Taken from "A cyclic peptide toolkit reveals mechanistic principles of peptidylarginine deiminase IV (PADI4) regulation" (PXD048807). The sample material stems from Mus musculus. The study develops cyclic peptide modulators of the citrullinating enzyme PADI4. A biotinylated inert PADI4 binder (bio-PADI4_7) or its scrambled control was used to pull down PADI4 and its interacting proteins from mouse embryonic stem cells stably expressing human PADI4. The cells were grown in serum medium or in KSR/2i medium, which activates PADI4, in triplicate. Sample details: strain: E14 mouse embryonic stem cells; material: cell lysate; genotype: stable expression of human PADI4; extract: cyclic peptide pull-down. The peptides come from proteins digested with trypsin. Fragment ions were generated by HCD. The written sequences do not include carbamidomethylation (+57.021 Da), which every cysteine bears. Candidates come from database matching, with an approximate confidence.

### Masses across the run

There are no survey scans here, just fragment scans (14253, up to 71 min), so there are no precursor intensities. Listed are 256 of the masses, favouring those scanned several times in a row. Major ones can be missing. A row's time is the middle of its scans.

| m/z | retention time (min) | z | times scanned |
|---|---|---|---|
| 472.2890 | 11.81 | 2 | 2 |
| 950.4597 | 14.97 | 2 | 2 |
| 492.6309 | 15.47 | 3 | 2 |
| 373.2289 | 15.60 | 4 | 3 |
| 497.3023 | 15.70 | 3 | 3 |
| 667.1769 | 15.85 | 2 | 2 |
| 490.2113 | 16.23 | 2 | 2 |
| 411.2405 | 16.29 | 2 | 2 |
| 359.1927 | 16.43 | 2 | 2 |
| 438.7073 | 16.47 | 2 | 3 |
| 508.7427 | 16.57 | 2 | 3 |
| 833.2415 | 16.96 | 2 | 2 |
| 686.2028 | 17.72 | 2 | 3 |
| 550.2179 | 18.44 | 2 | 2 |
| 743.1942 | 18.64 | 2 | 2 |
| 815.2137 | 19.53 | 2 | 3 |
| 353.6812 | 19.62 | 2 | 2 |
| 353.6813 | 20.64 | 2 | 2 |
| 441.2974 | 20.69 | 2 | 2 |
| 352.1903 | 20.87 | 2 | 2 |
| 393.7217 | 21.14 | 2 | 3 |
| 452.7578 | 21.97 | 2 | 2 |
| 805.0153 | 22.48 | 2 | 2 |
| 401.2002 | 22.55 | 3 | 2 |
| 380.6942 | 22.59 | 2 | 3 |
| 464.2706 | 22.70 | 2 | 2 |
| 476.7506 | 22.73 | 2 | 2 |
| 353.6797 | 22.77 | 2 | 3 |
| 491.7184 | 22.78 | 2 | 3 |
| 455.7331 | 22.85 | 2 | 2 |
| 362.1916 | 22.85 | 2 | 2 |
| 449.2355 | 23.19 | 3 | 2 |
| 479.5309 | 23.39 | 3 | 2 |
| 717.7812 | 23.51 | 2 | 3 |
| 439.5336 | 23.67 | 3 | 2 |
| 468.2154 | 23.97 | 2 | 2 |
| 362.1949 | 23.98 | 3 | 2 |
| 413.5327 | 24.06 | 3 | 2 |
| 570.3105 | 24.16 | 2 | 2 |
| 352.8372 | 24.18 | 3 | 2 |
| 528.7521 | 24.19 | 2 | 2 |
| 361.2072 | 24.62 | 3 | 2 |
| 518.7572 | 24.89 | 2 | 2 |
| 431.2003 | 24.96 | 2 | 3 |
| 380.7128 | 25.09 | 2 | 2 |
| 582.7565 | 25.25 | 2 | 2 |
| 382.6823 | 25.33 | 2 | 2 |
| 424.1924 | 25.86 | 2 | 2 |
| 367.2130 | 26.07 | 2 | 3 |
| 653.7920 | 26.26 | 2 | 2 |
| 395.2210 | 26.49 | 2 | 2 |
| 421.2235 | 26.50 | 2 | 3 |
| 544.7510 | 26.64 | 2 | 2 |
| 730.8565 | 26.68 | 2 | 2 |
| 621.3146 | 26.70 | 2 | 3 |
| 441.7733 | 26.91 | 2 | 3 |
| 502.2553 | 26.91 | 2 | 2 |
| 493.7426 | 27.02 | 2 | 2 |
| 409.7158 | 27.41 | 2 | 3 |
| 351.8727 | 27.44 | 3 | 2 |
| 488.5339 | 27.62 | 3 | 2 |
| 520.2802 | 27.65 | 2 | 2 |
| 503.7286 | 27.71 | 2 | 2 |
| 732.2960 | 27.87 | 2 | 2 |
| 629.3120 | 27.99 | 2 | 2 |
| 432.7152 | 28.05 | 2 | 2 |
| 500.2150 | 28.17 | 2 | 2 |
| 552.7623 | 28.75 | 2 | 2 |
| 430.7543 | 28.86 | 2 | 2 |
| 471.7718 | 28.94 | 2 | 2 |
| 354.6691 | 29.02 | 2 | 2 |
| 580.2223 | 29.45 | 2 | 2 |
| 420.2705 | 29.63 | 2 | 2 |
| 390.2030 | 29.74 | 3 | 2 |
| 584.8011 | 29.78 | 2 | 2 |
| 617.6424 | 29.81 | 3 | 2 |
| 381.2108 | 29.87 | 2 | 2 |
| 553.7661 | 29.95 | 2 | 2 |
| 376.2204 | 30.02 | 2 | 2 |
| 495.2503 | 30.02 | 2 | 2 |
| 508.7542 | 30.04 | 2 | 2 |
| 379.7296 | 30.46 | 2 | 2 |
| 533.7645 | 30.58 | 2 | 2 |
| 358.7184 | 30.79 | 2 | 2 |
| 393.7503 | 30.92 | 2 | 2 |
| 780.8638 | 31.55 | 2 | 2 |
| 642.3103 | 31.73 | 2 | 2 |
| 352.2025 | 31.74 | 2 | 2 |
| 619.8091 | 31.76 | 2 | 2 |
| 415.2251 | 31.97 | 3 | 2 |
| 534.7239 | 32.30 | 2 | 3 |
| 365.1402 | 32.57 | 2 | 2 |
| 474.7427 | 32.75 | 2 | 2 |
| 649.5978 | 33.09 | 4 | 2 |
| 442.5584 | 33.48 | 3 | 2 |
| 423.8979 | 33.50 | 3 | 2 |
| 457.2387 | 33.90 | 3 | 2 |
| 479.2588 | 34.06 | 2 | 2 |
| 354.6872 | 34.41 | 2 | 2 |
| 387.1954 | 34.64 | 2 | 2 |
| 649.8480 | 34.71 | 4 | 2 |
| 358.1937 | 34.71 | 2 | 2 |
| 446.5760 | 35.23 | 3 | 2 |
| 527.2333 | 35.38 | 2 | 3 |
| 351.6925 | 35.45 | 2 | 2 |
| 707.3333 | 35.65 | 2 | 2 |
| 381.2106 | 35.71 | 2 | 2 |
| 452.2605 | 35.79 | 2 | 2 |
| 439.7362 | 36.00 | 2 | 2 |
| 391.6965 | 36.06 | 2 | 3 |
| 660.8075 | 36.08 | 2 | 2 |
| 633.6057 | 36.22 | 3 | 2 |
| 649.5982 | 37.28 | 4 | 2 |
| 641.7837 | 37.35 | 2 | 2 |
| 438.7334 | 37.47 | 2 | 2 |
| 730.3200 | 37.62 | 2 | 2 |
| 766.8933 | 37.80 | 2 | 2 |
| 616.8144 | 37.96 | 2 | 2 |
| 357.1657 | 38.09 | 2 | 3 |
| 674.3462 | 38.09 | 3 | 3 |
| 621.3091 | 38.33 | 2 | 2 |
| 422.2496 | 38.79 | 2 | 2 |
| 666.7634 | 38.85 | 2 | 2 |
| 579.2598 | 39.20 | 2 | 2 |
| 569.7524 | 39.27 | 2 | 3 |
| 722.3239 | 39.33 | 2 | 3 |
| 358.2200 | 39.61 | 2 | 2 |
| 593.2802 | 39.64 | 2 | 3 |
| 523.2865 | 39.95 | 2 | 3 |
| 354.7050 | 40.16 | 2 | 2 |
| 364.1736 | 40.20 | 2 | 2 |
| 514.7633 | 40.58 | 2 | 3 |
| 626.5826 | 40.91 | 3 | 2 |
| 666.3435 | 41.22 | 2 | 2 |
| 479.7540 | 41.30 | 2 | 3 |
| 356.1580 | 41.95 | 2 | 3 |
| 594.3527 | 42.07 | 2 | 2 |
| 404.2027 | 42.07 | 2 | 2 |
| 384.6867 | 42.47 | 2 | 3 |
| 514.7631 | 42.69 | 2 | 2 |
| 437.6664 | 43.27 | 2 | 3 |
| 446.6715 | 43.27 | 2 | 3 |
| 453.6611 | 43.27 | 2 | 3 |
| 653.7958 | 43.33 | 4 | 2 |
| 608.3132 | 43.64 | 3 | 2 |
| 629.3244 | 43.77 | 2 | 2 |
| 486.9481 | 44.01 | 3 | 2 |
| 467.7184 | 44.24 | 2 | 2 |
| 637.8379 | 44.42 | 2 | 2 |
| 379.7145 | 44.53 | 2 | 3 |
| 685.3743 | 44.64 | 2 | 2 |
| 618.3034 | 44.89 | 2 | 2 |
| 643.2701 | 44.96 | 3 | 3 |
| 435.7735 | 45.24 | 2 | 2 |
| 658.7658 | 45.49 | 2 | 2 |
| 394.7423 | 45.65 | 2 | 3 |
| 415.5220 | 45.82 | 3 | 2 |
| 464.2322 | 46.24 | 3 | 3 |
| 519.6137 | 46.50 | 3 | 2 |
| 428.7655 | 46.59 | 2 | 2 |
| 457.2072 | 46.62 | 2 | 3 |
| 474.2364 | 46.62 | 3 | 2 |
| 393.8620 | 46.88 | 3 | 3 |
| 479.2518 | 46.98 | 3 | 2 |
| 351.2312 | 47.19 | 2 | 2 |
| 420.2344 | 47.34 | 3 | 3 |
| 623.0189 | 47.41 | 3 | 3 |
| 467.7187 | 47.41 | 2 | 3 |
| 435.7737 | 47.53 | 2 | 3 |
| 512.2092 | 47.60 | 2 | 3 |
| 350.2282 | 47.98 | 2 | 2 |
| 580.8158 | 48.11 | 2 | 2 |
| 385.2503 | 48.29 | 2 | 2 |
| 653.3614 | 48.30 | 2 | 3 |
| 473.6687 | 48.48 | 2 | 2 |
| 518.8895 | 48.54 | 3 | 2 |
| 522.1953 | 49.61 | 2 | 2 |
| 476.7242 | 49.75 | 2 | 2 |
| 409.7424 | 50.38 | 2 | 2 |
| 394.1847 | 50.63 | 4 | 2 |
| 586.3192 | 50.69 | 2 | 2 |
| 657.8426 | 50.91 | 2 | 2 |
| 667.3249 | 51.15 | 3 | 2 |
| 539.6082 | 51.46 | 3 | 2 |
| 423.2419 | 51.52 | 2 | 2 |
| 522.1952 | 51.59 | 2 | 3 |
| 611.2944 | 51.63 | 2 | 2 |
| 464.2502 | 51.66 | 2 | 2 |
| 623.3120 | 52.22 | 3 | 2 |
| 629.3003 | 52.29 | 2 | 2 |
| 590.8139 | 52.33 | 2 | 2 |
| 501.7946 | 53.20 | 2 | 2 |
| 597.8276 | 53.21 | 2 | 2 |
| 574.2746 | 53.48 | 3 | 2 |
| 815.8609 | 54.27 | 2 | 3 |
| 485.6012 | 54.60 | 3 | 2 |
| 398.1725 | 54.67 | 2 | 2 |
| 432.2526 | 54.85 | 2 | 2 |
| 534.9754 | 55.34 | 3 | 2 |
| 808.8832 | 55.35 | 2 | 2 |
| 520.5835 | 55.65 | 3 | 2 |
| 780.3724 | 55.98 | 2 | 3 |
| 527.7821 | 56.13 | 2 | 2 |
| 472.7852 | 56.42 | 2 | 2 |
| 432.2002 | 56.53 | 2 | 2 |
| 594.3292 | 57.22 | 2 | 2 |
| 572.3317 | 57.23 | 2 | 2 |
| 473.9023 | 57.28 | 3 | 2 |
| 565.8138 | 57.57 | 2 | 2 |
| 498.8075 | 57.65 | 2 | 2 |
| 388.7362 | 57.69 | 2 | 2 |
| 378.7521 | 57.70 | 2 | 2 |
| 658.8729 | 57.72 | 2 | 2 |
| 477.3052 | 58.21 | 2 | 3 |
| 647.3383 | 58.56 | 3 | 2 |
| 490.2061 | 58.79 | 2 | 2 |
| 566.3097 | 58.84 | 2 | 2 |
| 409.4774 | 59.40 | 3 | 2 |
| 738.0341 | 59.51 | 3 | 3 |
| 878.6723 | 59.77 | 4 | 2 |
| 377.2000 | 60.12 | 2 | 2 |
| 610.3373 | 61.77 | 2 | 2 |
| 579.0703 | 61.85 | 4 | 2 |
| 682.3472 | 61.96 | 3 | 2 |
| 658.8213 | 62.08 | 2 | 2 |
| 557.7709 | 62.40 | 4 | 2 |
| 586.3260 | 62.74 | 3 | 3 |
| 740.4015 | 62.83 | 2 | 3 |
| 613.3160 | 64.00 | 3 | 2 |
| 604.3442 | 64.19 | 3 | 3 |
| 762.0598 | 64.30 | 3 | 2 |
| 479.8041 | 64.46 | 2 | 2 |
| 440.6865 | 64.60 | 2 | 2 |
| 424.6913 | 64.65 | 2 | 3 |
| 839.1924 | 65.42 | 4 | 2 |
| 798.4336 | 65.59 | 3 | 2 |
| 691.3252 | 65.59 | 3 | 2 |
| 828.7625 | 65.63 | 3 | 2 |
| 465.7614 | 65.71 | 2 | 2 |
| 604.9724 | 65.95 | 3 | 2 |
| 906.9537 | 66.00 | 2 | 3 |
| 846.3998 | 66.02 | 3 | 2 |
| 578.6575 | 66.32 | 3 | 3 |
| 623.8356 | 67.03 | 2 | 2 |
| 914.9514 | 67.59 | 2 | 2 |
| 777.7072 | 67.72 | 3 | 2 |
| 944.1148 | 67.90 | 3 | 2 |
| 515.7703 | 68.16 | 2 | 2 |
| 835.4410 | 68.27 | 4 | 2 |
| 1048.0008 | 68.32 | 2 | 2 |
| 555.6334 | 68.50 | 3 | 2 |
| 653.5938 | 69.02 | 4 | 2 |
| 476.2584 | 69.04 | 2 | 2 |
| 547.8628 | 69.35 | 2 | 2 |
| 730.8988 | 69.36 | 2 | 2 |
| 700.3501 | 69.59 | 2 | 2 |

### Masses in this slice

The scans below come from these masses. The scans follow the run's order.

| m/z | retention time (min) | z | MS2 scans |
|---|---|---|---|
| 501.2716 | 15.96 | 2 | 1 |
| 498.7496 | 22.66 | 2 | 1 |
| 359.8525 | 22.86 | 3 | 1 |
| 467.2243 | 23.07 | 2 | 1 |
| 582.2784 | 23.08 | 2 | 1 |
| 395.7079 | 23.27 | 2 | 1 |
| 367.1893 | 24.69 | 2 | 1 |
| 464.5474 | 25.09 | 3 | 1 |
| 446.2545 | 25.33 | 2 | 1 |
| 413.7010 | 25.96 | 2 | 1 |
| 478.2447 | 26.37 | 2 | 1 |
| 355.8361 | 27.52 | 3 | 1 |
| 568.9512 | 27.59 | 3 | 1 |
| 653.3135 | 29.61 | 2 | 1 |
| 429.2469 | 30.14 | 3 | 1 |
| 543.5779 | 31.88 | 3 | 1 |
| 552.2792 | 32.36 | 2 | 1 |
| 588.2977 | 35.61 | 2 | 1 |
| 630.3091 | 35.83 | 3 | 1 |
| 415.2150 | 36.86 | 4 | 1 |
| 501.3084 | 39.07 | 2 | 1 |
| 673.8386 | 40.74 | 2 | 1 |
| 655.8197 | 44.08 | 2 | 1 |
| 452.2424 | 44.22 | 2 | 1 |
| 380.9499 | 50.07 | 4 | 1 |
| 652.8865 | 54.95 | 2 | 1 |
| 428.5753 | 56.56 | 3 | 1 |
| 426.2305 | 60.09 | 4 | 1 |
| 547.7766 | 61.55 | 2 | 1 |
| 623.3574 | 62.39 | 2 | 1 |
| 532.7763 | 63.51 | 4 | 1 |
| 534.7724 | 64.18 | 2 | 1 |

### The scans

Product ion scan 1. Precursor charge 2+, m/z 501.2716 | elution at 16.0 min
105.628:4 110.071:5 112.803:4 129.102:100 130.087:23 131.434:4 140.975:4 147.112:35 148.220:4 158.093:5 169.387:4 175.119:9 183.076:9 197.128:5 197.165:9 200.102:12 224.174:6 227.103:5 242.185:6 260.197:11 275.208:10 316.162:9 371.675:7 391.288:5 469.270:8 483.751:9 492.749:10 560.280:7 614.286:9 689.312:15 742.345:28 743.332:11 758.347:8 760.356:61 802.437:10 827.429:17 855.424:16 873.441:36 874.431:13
Best match: KLAEEQQR (95%)
Peak labels:
158.093,y1-NH3
175.119,y1
224.174,b2-H2O
242.185,b2
371.675,y6-H2O++
492.749,precursor-NH3++
560.280,y4
689.312,y5
742.345,y6-H2O
743.332,y6-NH3
760.356,y6
827.429,b7
855.424,y7-H2O
873.441,y7

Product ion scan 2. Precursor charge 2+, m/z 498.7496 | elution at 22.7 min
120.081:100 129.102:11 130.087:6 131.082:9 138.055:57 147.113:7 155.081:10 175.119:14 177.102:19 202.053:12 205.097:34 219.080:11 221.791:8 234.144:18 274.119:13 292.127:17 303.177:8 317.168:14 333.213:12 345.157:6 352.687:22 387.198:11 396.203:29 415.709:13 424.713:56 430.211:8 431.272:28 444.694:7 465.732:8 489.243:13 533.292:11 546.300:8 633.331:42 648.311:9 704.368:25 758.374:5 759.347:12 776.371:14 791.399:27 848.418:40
Best match: FGSASDKQR via the M+1 peak (99%)
Peak labels:
120.081,imm(F)
175.119,y1
177.102,a2
205.097,b2
274.119,b3-H2O
292.127,b3
303.177,y2
317.168,y5++
345.157,b4-H2O
352.687,y6++
387.198,y7-H2O++
396.203,y7++
415.709,y8-H2O++
424.713,y8++
431.272,y3
489.243,precursor-H2O++
546.300,y4
633.331,y5
704.368,y6
791.399,y7
848.418,y8

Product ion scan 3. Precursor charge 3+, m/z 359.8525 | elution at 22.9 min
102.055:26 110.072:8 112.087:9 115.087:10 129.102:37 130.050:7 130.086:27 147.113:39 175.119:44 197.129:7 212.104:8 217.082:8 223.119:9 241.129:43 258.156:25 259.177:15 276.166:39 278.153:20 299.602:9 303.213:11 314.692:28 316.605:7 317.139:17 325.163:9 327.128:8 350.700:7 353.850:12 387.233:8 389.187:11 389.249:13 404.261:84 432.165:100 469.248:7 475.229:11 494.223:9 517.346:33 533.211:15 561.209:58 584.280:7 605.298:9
Best match: RCDELTRK (99%)
Peak labels:
102.055,imm(E)
112.087,imm(R-NH3)
129.102,y1-H2O
130.086,y1-NH3
147.113,y1
258.156,internal TR
259.177,y4++
303.213,y2
314.692,y5-H2O++
317.139,b2
353.850,precursor-H2O+++
387.233,y3-NH3
404.261,y3
432.165,b3
517.346,y4
533.211,a4
561.209,b4

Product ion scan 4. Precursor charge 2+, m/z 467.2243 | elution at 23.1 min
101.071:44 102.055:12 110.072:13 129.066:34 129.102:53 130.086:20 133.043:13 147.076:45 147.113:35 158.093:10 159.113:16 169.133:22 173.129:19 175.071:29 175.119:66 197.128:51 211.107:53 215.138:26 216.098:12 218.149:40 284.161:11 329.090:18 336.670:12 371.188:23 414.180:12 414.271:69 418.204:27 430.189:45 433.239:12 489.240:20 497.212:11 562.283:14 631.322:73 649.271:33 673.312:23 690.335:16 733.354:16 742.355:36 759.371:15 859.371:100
Best match: SSQGCPVAK (99%)
Peak labels:
101.071,imm(Q)
129.102,y1-H2O
130.086,y1-NH3
133.043,imm(C(cam))
147.076,a2
147.113,y1
175.071,b2
218.149,y2
414.180,internal GCPV
414.271,y4
631.322,y6
742.355,y7-NH3
759.371,y7

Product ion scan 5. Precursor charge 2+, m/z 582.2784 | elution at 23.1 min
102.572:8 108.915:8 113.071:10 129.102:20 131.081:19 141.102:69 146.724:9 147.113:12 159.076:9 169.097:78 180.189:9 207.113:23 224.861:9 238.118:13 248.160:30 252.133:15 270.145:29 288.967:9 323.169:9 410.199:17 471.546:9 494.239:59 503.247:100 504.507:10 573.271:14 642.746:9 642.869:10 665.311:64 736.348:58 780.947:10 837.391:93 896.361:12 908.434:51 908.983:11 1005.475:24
Best match: GTPATAGSSGETK (99%)
Peak labels:
129.102,y1-H2O
131.081,a2
141.102,internal PA-CO
147.113,y1
159.076,b2
169.097,internal PA
238.118,b3-H2O
248.160,y2
252.133,internal TPA-H2O
270.145,internal TPA
410.199,b5-H2O
494.239,y11-H2O++
503.247,y11++
573.271,precursor-H2O++
665.311,y7
736.348,y8
837.391,y9
908.434,y10
1005.475,y11

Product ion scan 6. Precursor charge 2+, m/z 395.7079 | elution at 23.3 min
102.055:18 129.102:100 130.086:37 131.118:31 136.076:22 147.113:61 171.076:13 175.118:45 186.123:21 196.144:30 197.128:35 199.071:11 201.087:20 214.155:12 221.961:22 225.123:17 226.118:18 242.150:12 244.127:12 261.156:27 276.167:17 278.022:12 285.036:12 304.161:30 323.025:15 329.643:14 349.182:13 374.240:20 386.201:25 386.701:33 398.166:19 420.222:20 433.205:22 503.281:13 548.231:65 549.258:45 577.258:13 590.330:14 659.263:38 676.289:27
Best match: QIEASSR (80%); QSAELNK via the M+1 peak (15%)
Another sequence also explains some of the peaks.
Peak labels for the leading candidate:
102.055,imm(E)
175.118,y1
214.155,a2
225.123,b2-NH3
242.150,b2
349.182,y3
386.701,precursor-H2O++
420.222,y4
549.258,y5

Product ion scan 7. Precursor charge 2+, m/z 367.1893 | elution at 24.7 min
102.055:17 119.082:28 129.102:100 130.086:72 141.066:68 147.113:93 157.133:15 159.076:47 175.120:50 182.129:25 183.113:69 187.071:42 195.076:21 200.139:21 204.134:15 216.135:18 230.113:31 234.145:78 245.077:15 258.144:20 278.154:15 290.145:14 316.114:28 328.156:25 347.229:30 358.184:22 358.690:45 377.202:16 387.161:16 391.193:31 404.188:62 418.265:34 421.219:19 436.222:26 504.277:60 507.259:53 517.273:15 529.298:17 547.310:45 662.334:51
Best match: ADEALSK (99%)
Peak labels:
102.055,imm(E)
129.102,y1-H2O
130.086,y1-NH3
147.113,y1
159.076,a2
187.071,b2
216.135,y2-H2O
234.145,y2
316.114,b3
347.229,y3
358.184,precursor-H2O++
418.265,y4
529.298,y5-H2O
547.310,y5
662.334,y6

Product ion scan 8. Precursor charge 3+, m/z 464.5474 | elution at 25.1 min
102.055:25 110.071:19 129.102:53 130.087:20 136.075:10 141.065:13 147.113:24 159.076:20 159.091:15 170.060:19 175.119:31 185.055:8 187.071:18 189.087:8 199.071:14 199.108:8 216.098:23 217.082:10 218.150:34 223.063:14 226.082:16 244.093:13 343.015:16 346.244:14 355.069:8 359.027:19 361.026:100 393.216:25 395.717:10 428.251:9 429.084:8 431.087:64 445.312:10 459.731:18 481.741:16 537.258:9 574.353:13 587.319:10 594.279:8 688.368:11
Best match: NEGEGDSEEVKAK (99%)
Peak labels:
102.055,imm(E)
129.102,y1-H2O
130.087,y1-NH3
147.113,y1
216.098,a2
218.150,y2
226.082,b2-H2O
244.093,b2
346.244,y3
395.717,y7++
428.251,internal EVKA
445.312,y4
481.741,y9++
537.258,y10-H2O++
574.353,y5

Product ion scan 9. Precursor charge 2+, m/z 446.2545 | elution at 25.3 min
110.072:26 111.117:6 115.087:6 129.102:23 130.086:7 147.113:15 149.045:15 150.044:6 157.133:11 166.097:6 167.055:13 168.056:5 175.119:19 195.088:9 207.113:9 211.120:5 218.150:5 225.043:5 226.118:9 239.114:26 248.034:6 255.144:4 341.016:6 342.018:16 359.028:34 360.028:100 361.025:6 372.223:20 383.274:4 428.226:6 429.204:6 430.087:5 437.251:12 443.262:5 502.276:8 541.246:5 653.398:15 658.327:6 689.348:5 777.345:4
Best match: HTPIAPQK (99%)
Peak labels:
110.072,imm(H)
129.102,y1-H2O
130.086,y1-NH3
147.113,y1
211.120,a2
239.114,b2
372.223,y3
437.251,precursor-H2O++
443.262,y4
502.276,b5-H2O
653.398,y6

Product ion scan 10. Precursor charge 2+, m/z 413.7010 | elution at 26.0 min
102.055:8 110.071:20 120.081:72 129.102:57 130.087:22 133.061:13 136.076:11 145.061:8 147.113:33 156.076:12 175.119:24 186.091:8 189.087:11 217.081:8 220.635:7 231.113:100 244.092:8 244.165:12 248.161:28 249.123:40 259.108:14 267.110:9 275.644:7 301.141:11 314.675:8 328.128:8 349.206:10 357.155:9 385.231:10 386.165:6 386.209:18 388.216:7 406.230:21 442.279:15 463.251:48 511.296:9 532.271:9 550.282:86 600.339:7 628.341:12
Best match: EFSGGTTK (99%)
Peak labels:
102.055,a1
120.081,imm(F)
129.102,y1-H2O
130.087,y1-NH3
145.061,internal SG
147.113,y1
248.161,y2
249.123,a2
259.108,b2-H2O
275.644,y6++
349.206,y3
388.216,y4-H2O
406.230,y4
463.251,y5
532.271,y6-H2O
550.282,y6

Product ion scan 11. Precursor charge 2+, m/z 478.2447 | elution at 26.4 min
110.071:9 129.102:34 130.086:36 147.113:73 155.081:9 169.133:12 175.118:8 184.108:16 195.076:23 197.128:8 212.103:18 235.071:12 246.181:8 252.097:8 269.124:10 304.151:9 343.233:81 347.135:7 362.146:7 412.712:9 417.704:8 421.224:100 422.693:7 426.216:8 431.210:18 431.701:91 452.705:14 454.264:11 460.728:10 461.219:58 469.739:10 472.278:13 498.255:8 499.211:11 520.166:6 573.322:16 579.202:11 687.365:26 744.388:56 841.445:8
Best match: NPGNTEPVK (99%)
Peak labels:
129.102,y1-H2O
130.086,y1-NH3
147.113,y1
155.081,internal PG
169.133,internal PV-CO
184.108,a2
195.076,b2-NH3
197.128,internal PV
212.103,b2
246.181,y2
252.097,b3-NH3
269.124,b3
343.233,y3
412.712,y8-NH3++
421.224,y8++
454.264,y4-H2O
472.278,y4
499.211,internal PGNTE
573.322,y5
687.365,y6
744.388,y7
841.445,y8

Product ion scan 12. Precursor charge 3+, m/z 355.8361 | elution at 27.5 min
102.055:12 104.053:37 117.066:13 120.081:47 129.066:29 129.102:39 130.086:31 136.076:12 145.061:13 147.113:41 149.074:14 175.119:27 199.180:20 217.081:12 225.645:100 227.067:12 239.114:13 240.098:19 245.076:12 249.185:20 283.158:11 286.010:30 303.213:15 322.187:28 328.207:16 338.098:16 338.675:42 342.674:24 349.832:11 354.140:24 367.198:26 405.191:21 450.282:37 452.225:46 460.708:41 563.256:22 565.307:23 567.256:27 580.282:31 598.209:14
Best match: QQDEDFRK (99%)
Peak labels:
102.055,imm(E)
120.081,imm(F)
129.102,y1-H2O
130.086,y1-NH3
147.113,y1
217.081,internal DE-CO
225.645,y3++
227.067,internal DE-H2O
239.114,b2-H2O
240.098,b2-NH3
245.076,internal DE
283.158,y4++
303.213,y2
338.675,y5-H2O++
349.832,precursor-H2O+++
354.140,b3-H2O
405.191,y6++
450.282,y3
460.708,y7-NH3++
565.307,y4
598.209,b5-H2O

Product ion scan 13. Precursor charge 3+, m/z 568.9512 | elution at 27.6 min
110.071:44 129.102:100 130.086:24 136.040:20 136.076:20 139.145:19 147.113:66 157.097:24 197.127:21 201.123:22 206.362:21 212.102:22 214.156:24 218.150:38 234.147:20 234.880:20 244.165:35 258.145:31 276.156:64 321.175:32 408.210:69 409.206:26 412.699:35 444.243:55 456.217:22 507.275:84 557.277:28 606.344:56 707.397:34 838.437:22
Best match: KLHSQDDSSTVVSSSK (99%)
Peak labels:
110.071,imm(H)
129.102,y1-H2O
130.086,y1-NH3
147.113,y1
201.123,internal TV
234.147,y2
321.175,y3
408.210,y4
412.699,b7++
456.217,b8++
507.275,y5
606.344,y6
707.397,y7

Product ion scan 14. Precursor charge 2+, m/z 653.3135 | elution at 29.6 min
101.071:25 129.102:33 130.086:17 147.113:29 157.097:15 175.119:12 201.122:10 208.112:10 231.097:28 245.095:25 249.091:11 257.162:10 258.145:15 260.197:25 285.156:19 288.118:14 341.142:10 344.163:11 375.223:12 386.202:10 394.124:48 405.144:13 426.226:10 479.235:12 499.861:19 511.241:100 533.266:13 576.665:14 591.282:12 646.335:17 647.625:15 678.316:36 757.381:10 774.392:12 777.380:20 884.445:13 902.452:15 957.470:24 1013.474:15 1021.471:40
Best match: VGQPM[+15.9949]VSSSNQR (99%)
Peak labels:
101.071,imm(Q)
129.102,a2
157.097,b2
175.119,y1
257.162,a3
285.156,b3
344.163,internal PM[+15.9949]V
511.241,y9++
591.282,y5
678.316,y6
777.380,y7
957.470,y9-CH4SO
1021.471,y9

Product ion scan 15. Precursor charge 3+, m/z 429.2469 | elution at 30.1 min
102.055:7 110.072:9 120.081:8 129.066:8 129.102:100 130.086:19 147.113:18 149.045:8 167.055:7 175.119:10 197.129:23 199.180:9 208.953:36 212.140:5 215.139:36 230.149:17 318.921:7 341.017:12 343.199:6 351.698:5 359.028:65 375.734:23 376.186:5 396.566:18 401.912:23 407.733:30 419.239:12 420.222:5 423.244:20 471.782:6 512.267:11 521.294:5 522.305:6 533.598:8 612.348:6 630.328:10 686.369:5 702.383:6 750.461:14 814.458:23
Best match: EITKPLRPM[+15.9949]GK (90%)
Peak labels:
102.055,a1
129.102,y1-H2O
130.086,y1-NH3
147.113,y1
215.139,a2
375.734,y7-CH4SO++
407.733,y7++
423.244,precursor-H2O+++
471.782,y8++
522.305,y9++
750.461,y7-CH4SO
814.458,y7

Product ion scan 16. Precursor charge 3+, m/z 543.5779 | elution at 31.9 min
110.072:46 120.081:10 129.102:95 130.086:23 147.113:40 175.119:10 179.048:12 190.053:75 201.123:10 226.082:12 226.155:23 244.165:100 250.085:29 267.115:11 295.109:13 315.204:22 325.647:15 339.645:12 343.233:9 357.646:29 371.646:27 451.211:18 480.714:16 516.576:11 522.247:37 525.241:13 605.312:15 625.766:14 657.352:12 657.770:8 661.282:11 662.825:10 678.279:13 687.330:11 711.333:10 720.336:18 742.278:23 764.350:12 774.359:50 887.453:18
Best match: [+42.0106]-M[+15.9949]DDKGHLSNEEAPK (99%)
Peak labels:
110.072,imm(H)
129.102,y1-H2O
130.086,y1-NH3
147.113,y1
190.053,b1
201.123,internal LS
226.155,y2-H2O
244.165,y2
315.204,y3
371.646,b6++
522.247,precursor-CH4SO+++
605.312,y11++
657.770,b11++
662.825,y12++
678.279,b6-CH4SO
687.330,y6
711.333,y13-H2O++
720.336,y13++
742.278,b6
774.359,y7
887.453,y8

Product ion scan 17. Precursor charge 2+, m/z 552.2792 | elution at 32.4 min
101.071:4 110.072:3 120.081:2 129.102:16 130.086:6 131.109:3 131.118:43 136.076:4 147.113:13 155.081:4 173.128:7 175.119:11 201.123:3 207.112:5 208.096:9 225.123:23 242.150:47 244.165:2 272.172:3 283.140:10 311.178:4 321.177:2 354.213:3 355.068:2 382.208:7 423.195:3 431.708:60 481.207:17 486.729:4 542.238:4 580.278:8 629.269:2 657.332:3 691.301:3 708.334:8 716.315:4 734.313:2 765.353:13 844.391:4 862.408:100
Best match: LQPGQVCSSK (99%)
Peak labels:
101.071,imm(Q)
129.102,y1-H2O
130.086,y1-NH3
147.113,y1
155.081,internal PG
225.123,b2-NH3
242.150,b2
283.140,internal QPG
321.177,y3
382.208,internal PGQV
423.195,y8-NH3++
431.708,y8++
481.207,y4
486.729,y9-H2O++
542.238,internal PGQVC
580.278,y5
629.269,internal PGQVCS
691.301,y6-NH3
708.334,y6
765.353,y7
844.391,y8-H2O
862.408,y8

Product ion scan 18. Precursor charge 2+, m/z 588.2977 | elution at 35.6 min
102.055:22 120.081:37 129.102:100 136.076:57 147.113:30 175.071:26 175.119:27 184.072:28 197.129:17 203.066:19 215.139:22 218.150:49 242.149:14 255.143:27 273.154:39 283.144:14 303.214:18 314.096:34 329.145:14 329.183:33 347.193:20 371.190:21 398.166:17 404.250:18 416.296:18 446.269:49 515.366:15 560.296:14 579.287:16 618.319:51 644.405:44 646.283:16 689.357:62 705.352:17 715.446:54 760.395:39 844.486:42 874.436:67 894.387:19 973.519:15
Best match: DSEEAEVIRK (99%)
Peak labels:
102.055,imm(E)
129.102,y1-H2O
147.113,y1
175.071,a2
203.066,b2
303.214,y2
314.096,b3-H2O
416.296,y3
515.366,y4
579.287,precursor-H2O++
644.405,y5
715.446,y6
844.486,y7
973.519,y8

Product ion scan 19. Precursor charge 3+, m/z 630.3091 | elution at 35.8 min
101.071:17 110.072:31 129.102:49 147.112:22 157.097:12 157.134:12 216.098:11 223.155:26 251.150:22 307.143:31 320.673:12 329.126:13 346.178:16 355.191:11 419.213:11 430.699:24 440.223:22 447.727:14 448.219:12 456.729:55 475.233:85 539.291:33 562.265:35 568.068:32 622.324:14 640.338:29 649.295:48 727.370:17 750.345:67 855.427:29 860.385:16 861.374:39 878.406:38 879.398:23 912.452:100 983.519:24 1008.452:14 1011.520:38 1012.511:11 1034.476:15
Best match: RGPEVTSQGVQTSSPACK (99%)
Peak labels:
101.071,imm(Q)
129.102,y1-H2O
147.112,y1
157.097,internal GV
216.098,internal SQ
307.143,y2
320.673,b6++
329.126,internal PAC
419.213,b8-H2O++
430.699,y8-H2O++
440.223,b4
447.727,b9-H2O++
448.219,b9-NH3++
456.729,b9++
475.233,y4
539.291,b5
562.265,y5
622.324,b6-H2O
640.338,b6
649.295,y6
727.370,b7
750.345,y7
855.427,b8
860.385,y8-H2O
861.374,y8-NH3
878.406,y8
912.452,b9
983.519,a10
1011.520,b10

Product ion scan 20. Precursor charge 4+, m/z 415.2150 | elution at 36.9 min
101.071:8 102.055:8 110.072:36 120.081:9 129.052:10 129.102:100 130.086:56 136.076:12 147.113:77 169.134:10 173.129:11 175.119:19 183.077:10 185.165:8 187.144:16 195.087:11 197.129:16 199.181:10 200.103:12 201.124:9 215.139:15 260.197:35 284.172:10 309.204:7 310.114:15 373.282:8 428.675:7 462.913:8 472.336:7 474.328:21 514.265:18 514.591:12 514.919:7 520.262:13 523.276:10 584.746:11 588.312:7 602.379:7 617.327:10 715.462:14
Best match: VDGHSSKEDTQTLLK (99%)
Peak labels:
101.071,imm(Q)
102.055,imm(E)
110.072,imm(H)
129.102,y1-H2O
130.086,y1-NH3
147.113,y1
187.144,y3++
195.087,internal GH
197.129,internal TL-H2O
215.139,internal TL
260.197,y2
310.114,internal DGH
373.282,y3
462.913,y12+++
474.328,y4
520.262,y14+++

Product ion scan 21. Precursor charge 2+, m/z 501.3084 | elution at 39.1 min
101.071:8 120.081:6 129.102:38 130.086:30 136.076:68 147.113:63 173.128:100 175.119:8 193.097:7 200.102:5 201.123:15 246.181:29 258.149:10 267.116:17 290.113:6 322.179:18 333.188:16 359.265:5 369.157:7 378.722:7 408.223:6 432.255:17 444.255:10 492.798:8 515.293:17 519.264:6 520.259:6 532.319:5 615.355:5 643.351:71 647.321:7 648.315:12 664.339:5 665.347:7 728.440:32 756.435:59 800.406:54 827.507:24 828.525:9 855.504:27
Best match: RSTVAQLVK (99%)
Peak labels:
101.071,imm(Q)
129.102,y1-H2O
130.086,y1-NH3
147.113,y1
173.128,internal TV-CO
200.102,internal AQ
201.123,internal TV
246.181,y2
258.149,b5++
322.179,b6++
359.265,y3
378.722,b7++
444.255,b4
492.798,precursor-NH3++
515.293,b5
615.355,a6
643.351,b6
728.440,a7
756.435,b7
827.507,a8
855.504,b8

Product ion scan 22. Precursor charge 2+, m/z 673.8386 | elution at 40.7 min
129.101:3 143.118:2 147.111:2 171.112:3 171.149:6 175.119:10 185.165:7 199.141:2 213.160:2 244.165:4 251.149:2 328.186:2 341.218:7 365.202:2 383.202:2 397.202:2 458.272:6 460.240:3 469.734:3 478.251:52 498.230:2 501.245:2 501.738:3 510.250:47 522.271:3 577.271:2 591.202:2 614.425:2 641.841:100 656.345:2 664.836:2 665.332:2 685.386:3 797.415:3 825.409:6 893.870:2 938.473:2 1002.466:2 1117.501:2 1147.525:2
Best match: LVDPERDM[+15.9949]SLR (99%)
Peak labels:
175.119,y1
185.165,a2
213.160,b2
328.186,b3
365.202,y6-CH4SO++
383.202,internal PER
397.202,y6++
458.272,y4-CH4SO
478.251,y8-CH4SO++
498.230,internal DPER
501.245,y8-H2O++
501.738,y8-NH3++
510.250,y8++
522.271,y4
641.841,precursor-CH4SO++
664.836,precursor-H2O++
665.332,precursor-NH3++
797.415,a7
825.409,b7
1002.466,y8-NH3
1117.501,y9-NH3

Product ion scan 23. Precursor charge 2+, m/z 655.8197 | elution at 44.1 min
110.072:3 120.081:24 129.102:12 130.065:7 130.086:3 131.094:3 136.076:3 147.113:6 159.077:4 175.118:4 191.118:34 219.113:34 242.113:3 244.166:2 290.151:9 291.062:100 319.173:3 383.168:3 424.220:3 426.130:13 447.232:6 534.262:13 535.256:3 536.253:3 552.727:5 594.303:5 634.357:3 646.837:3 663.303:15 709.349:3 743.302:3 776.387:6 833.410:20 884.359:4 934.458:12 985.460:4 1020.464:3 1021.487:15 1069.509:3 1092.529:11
Best match: AFASTGLESGASGR (99%)
Peak labels:
120.081,imm(F)
159.077,internal AS
175.118,y1
191.118,a2
219.113,b2
290.151,b3
319.173,y3
447.232,y5
534.262,y6
535.256,b6
663.303,y7
776.387,y8
833.410,y9
934.458,y10
1021.487,y11
1092.529,y12

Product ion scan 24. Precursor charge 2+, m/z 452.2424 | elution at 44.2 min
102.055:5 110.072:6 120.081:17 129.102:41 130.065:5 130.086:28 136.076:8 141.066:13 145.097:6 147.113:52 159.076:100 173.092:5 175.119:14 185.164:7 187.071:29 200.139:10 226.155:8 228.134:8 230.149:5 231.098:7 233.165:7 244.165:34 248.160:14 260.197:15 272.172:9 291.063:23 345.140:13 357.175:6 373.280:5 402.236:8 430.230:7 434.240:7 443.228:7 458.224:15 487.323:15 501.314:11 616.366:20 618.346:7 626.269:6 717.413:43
Best match: DATENLIK (99%)
Peak labels:
102.055,imm(E)
129.102,y1-H2O
130.086,y1-NH3
145.097,internal AT-CO
147.113,y1
159.076,a2
173.092,internal AT
187.071,b2
200.139,internal NL-CO
228.134,internal NL
231.098,internal TE
244.165,y4++
260.197,y2
345.140,internal TEN
357.175,internal ENL
373.280,y3
458.224,internal TENL
487.323,y4
616.366,y5
717.413,y6

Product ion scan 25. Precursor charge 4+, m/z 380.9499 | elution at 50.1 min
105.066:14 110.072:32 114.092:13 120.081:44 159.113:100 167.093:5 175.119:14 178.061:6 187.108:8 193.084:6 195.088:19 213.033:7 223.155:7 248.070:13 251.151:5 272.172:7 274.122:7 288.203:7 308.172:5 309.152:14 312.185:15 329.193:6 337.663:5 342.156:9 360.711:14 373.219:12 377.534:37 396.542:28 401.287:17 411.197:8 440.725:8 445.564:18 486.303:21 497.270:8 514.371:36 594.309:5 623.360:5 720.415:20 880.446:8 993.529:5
Best match: SVFGHICPHLTPR (99%)
Peak labels:
110.072,imm(H)
120.081,imm(F)
159.113,a2
167.093,internal GH-CO
175.119,y1
187.108,b2
195.088,internal GH
223.155,internal HI-CO
251.151,internal HI
272.172,y2
274.122,internal IC
308.172,internal GHI
312.185,y5++
342.156,internal FGH
360.711,y6++
373.219,y3
377.534,y9+++
396.542,y10+++
440.725,y7++
445.564,y11+++
486.303,y4
497.270,y8++
594.309,y10++
623.360,y5
720.415,y6
880.446,y7
993.529,y8

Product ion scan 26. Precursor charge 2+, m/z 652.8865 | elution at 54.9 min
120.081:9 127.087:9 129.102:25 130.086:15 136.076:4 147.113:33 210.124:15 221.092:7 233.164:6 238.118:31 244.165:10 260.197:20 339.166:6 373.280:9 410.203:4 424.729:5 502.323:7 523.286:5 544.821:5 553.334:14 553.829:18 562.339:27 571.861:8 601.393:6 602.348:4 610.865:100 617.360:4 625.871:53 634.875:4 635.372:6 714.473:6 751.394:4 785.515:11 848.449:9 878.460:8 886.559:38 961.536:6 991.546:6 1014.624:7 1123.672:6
Best match: KPMIYDIALLK (90%)
Peak labels:
129.102,y1-H2O
130.086,y1-NH3
136.076,imm(Y)
147.113,y1
260.197,y2
373.280,y3
523.286,b9++

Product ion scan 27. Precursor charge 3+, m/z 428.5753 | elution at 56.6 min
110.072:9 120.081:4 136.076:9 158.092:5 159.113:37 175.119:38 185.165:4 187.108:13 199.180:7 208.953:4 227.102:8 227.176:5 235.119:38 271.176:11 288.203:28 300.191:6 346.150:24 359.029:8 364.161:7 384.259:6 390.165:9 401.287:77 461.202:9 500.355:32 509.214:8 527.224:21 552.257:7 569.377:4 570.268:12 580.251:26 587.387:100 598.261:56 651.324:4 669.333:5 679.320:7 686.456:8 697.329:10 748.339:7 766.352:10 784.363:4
Best match: HPEYAVSVLLR (99%)
Peak labels:
110.072,imm(H)
136.076,imm(Y)
158.092,y1-NH3
159.113,internal VS-CO
175.119,y1
187.108,internal VS
199.180,internal LL-CO
227.102,internal PE
227.176,internal LL
235.119,b2
271.176,y2-NH3
288.203,y2
300.191,internal SVL
346.150,b3-H2O
364.161,b3
384.259,y3-NH3
390.165,internal PEY
401.287,y3
461.202,internal PEYA
500.355,y4
509.214,b4-H2O
527.224,b4
569.377,y5-H2O
570.268,a5
580.251,b5-H2O
587.387,y5
598.261,b5
669.333,a6
679.320,b6-H2O
686.456,y6
697.329,b6
766.352,b7-H2O
784.363,b7

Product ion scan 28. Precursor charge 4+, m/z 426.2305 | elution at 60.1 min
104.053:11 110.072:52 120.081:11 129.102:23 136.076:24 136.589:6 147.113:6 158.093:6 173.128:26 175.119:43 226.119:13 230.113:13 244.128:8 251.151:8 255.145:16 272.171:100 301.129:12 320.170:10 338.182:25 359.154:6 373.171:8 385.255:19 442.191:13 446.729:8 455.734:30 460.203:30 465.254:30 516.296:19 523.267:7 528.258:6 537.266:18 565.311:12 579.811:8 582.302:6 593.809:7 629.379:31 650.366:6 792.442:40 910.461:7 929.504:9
Best match: DKDTLSIHYLMLPR (98%)
Peak labels:
104.053,imm(M)
110.072,imm(H)
136.076,imm(Y)
136.589,y2++
158.093,y1-NH3
175.119,y1
226.119,b2-H2O
244.128,b2
251.151,internal IH
255.145,y2-NH3
272.171,y2
301.129,internal HY
320.170,internal SIH-H2O
338.182,internal SIH
359.154,b3
385.255,y3
442.191,b4-H2O
446.729,b8-H2O++
455.734,b8++
460.203,b4
465.254,y7++
516.296,y4
528.258,b9-H2O++
537.266,b9++
565.311,y9++
593.809,b10++
629.379,y5
792.442,y6
910.461,b8
929.504,y7

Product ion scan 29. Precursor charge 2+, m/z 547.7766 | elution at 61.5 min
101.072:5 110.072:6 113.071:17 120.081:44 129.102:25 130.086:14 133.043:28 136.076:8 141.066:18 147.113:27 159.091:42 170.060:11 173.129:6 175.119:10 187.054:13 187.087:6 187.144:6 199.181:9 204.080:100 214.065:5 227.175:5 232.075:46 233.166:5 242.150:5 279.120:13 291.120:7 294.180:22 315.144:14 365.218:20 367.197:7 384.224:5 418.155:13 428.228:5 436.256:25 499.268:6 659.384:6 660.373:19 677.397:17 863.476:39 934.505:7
Best match: CAWQLAAFK (99%)
Peak labels:
101.072,imm(Q)
120.081,imm(F)
129.102,y1-H2O
130.086,y1-NH3
133.043,a1
147.113,y1
159.091,imm(W)
204.080,a2
214.065,b2-H2O
232.075,b2
242.150,internal QL
294.180,y2
315.144,internal WQ
365.218,y3
384.224,internal QLAA
418.155,b3
428.228,internal WQL
436.256,y4
499.268,internal AWQL
660.373,y6-NH3
677.397,y6
863.476,y7
934.505,y8

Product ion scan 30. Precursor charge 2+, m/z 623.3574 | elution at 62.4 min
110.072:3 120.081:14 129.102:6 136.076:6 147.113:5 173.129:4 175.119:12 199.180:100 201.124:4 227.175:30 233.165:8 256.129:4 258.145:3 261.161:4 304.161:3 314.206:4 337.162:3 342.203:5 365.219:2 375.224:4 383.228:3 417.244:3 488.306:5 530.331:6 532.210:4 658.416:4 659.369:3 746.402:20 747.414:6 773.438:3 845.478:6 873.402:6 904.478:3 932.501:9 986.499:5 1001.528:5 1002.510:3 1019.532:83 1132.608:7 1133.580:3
Best match: IISSVSELLER (99%)
Peak labels:
173.129,internal IS-CO
175.119,y1
199.180,a2
201.124,internal IS
227.175,b2
304.161,y2
314.206,b3
383.228,b4-H2O
417.244,y3
530.331,y4
659.369,y5
746.402,y6
845.478,y7
932.501,y8
1001.528,y9-H2O
1002.510,y9-NH3
1019.532,y9
1132.608,y10

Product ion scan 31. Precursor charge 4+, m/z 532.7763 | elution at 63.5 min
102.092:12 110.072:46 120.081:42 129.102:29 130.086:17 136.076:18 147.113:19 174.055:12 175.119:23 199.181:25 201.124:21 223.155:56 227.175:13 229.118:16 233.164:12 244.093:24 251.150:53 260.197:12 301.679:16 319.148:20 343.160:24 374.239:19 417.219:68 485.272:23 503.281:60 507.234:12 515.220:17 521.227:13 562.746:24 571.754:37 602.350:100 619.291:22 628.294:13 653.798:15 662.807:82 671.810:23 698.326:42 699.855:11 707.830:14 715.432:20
Best match: HIFW[+31.9898]GSGSHTLSALVENLK (80%)
Peak labels:
110.072,imm(H)
120.081,imm(F)
129.102,y1-H2O
130.086,y1-NH3
147.113,y1
201.124,internal LS
223.155,a2
229.118,internal VE
244.093,internal EN
251.150,b2
260.197,y2
301.679,y5++
343.160,internal VEN
374.239,y3
485.272,y4-H2O
503.281,y4
521.227,b9++
562.746,b10-H2O++
571.754,b10++
602.350,y5
619.291,b11-H2O++
628.294,b11++
662.807,b12-H2O++
671.810,b12++
698.326,b13-H2O++
715.432,y6

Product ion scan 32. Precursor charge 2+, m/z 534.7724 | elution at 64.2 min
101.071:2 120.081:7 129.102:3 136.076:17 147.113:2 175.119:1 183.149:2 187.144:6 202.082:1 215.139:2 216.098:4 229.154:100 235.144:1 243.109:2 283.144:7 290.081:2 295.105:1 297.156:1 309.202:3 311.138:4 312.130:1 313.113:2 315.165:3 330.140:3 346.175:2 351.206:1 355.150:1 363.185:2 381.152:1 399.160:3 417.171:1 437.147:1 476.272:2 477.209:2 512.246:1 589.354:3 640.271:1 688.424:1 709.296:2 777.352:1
Best match: YFSQNSLPL (90%)
Peak labels:
101.071,imm(Q)
120.081,imm(F)
136.076,imm(Y)
202.082,internal NS
216.098,internal SQ
229.154,y2
243.109,internal QN
283.144,a2
297.156,internal NSL-H2O
311.138,b2
312.130,internal SQN-H2O
315.165,internal NSL
330.140,internal SQN
417.171,internal SQNS
477.209,internal FSQN
640.271,b5
709.296,b6-H2O

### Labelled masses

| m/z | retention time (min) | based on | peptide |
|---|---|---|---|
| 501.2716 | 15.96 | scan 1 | KLAEEQQR |
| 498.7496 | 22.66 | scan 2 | FGSASDKQR via the M+1 peak |
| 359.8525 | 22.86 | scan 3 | RCDELTRK |
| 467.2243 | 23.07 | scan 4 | SSQGCPVAK |
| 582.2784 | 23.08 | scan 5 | GTPATAGSSGETK |
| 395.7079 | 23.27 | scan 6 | QIEASSR (uncertain) |
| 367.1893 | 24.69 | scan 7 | ADEALSK |
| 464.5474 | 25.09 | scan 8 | NEGEGDSEEVKAK |
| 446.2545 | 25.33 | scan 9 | HTPIAPQK |
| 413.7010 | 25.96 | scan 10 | EFSGGTTK |
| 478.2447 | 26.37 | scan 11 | NPGNTEPVK |
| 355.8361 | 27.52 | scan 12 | QQDEDFRK |
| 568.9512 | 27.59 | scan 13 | KLHSQDDSSTVVSSSK |
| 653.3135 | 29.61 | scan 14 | VGQPM[+15.9949]VSSSNQR |
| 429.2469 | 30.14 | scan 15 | EITKPLRPM[+15.9949]GK |
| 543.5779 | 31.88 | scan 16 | [+42.0106]-M[+15.9949]DDKGHLSNEEAPK |
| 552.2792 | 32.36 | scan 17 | LQPGQVCSSK |
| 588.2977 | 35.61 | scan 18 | DSEEAEVIRK |
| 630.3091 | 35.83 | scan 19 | RGPEVTSQGVQTSSPACK |
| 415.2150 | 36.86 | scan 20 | VDGHSSKEDTQTLLK |
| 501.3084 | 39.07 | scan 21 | RSTVAQLVK |
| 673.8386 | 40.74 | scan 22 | LVDPERDM[+15.9949]SLR |
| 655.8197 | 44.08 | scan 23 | AFASTGLESGASGR |
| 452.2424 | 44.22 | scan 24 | DATENLIK |
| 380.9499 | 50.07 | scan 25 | SVFGHICPHLTPR |
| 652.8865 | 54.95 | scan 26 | KPMIYDIALLK |
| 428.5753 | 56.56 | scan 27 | HPEYAVSVLLR |
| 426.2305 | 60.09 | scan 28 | DKDTLSIHYLMLPR |
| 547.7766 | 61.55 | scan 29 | CAWQLAAFK |
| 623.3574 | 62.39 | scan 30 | IISSVSELLER |
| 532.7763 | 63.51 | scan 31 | HIFW[+31.9898]GSGSHTLSALVENLK (uncertain) |
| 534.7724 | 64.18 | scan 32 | YFSQNSLPL |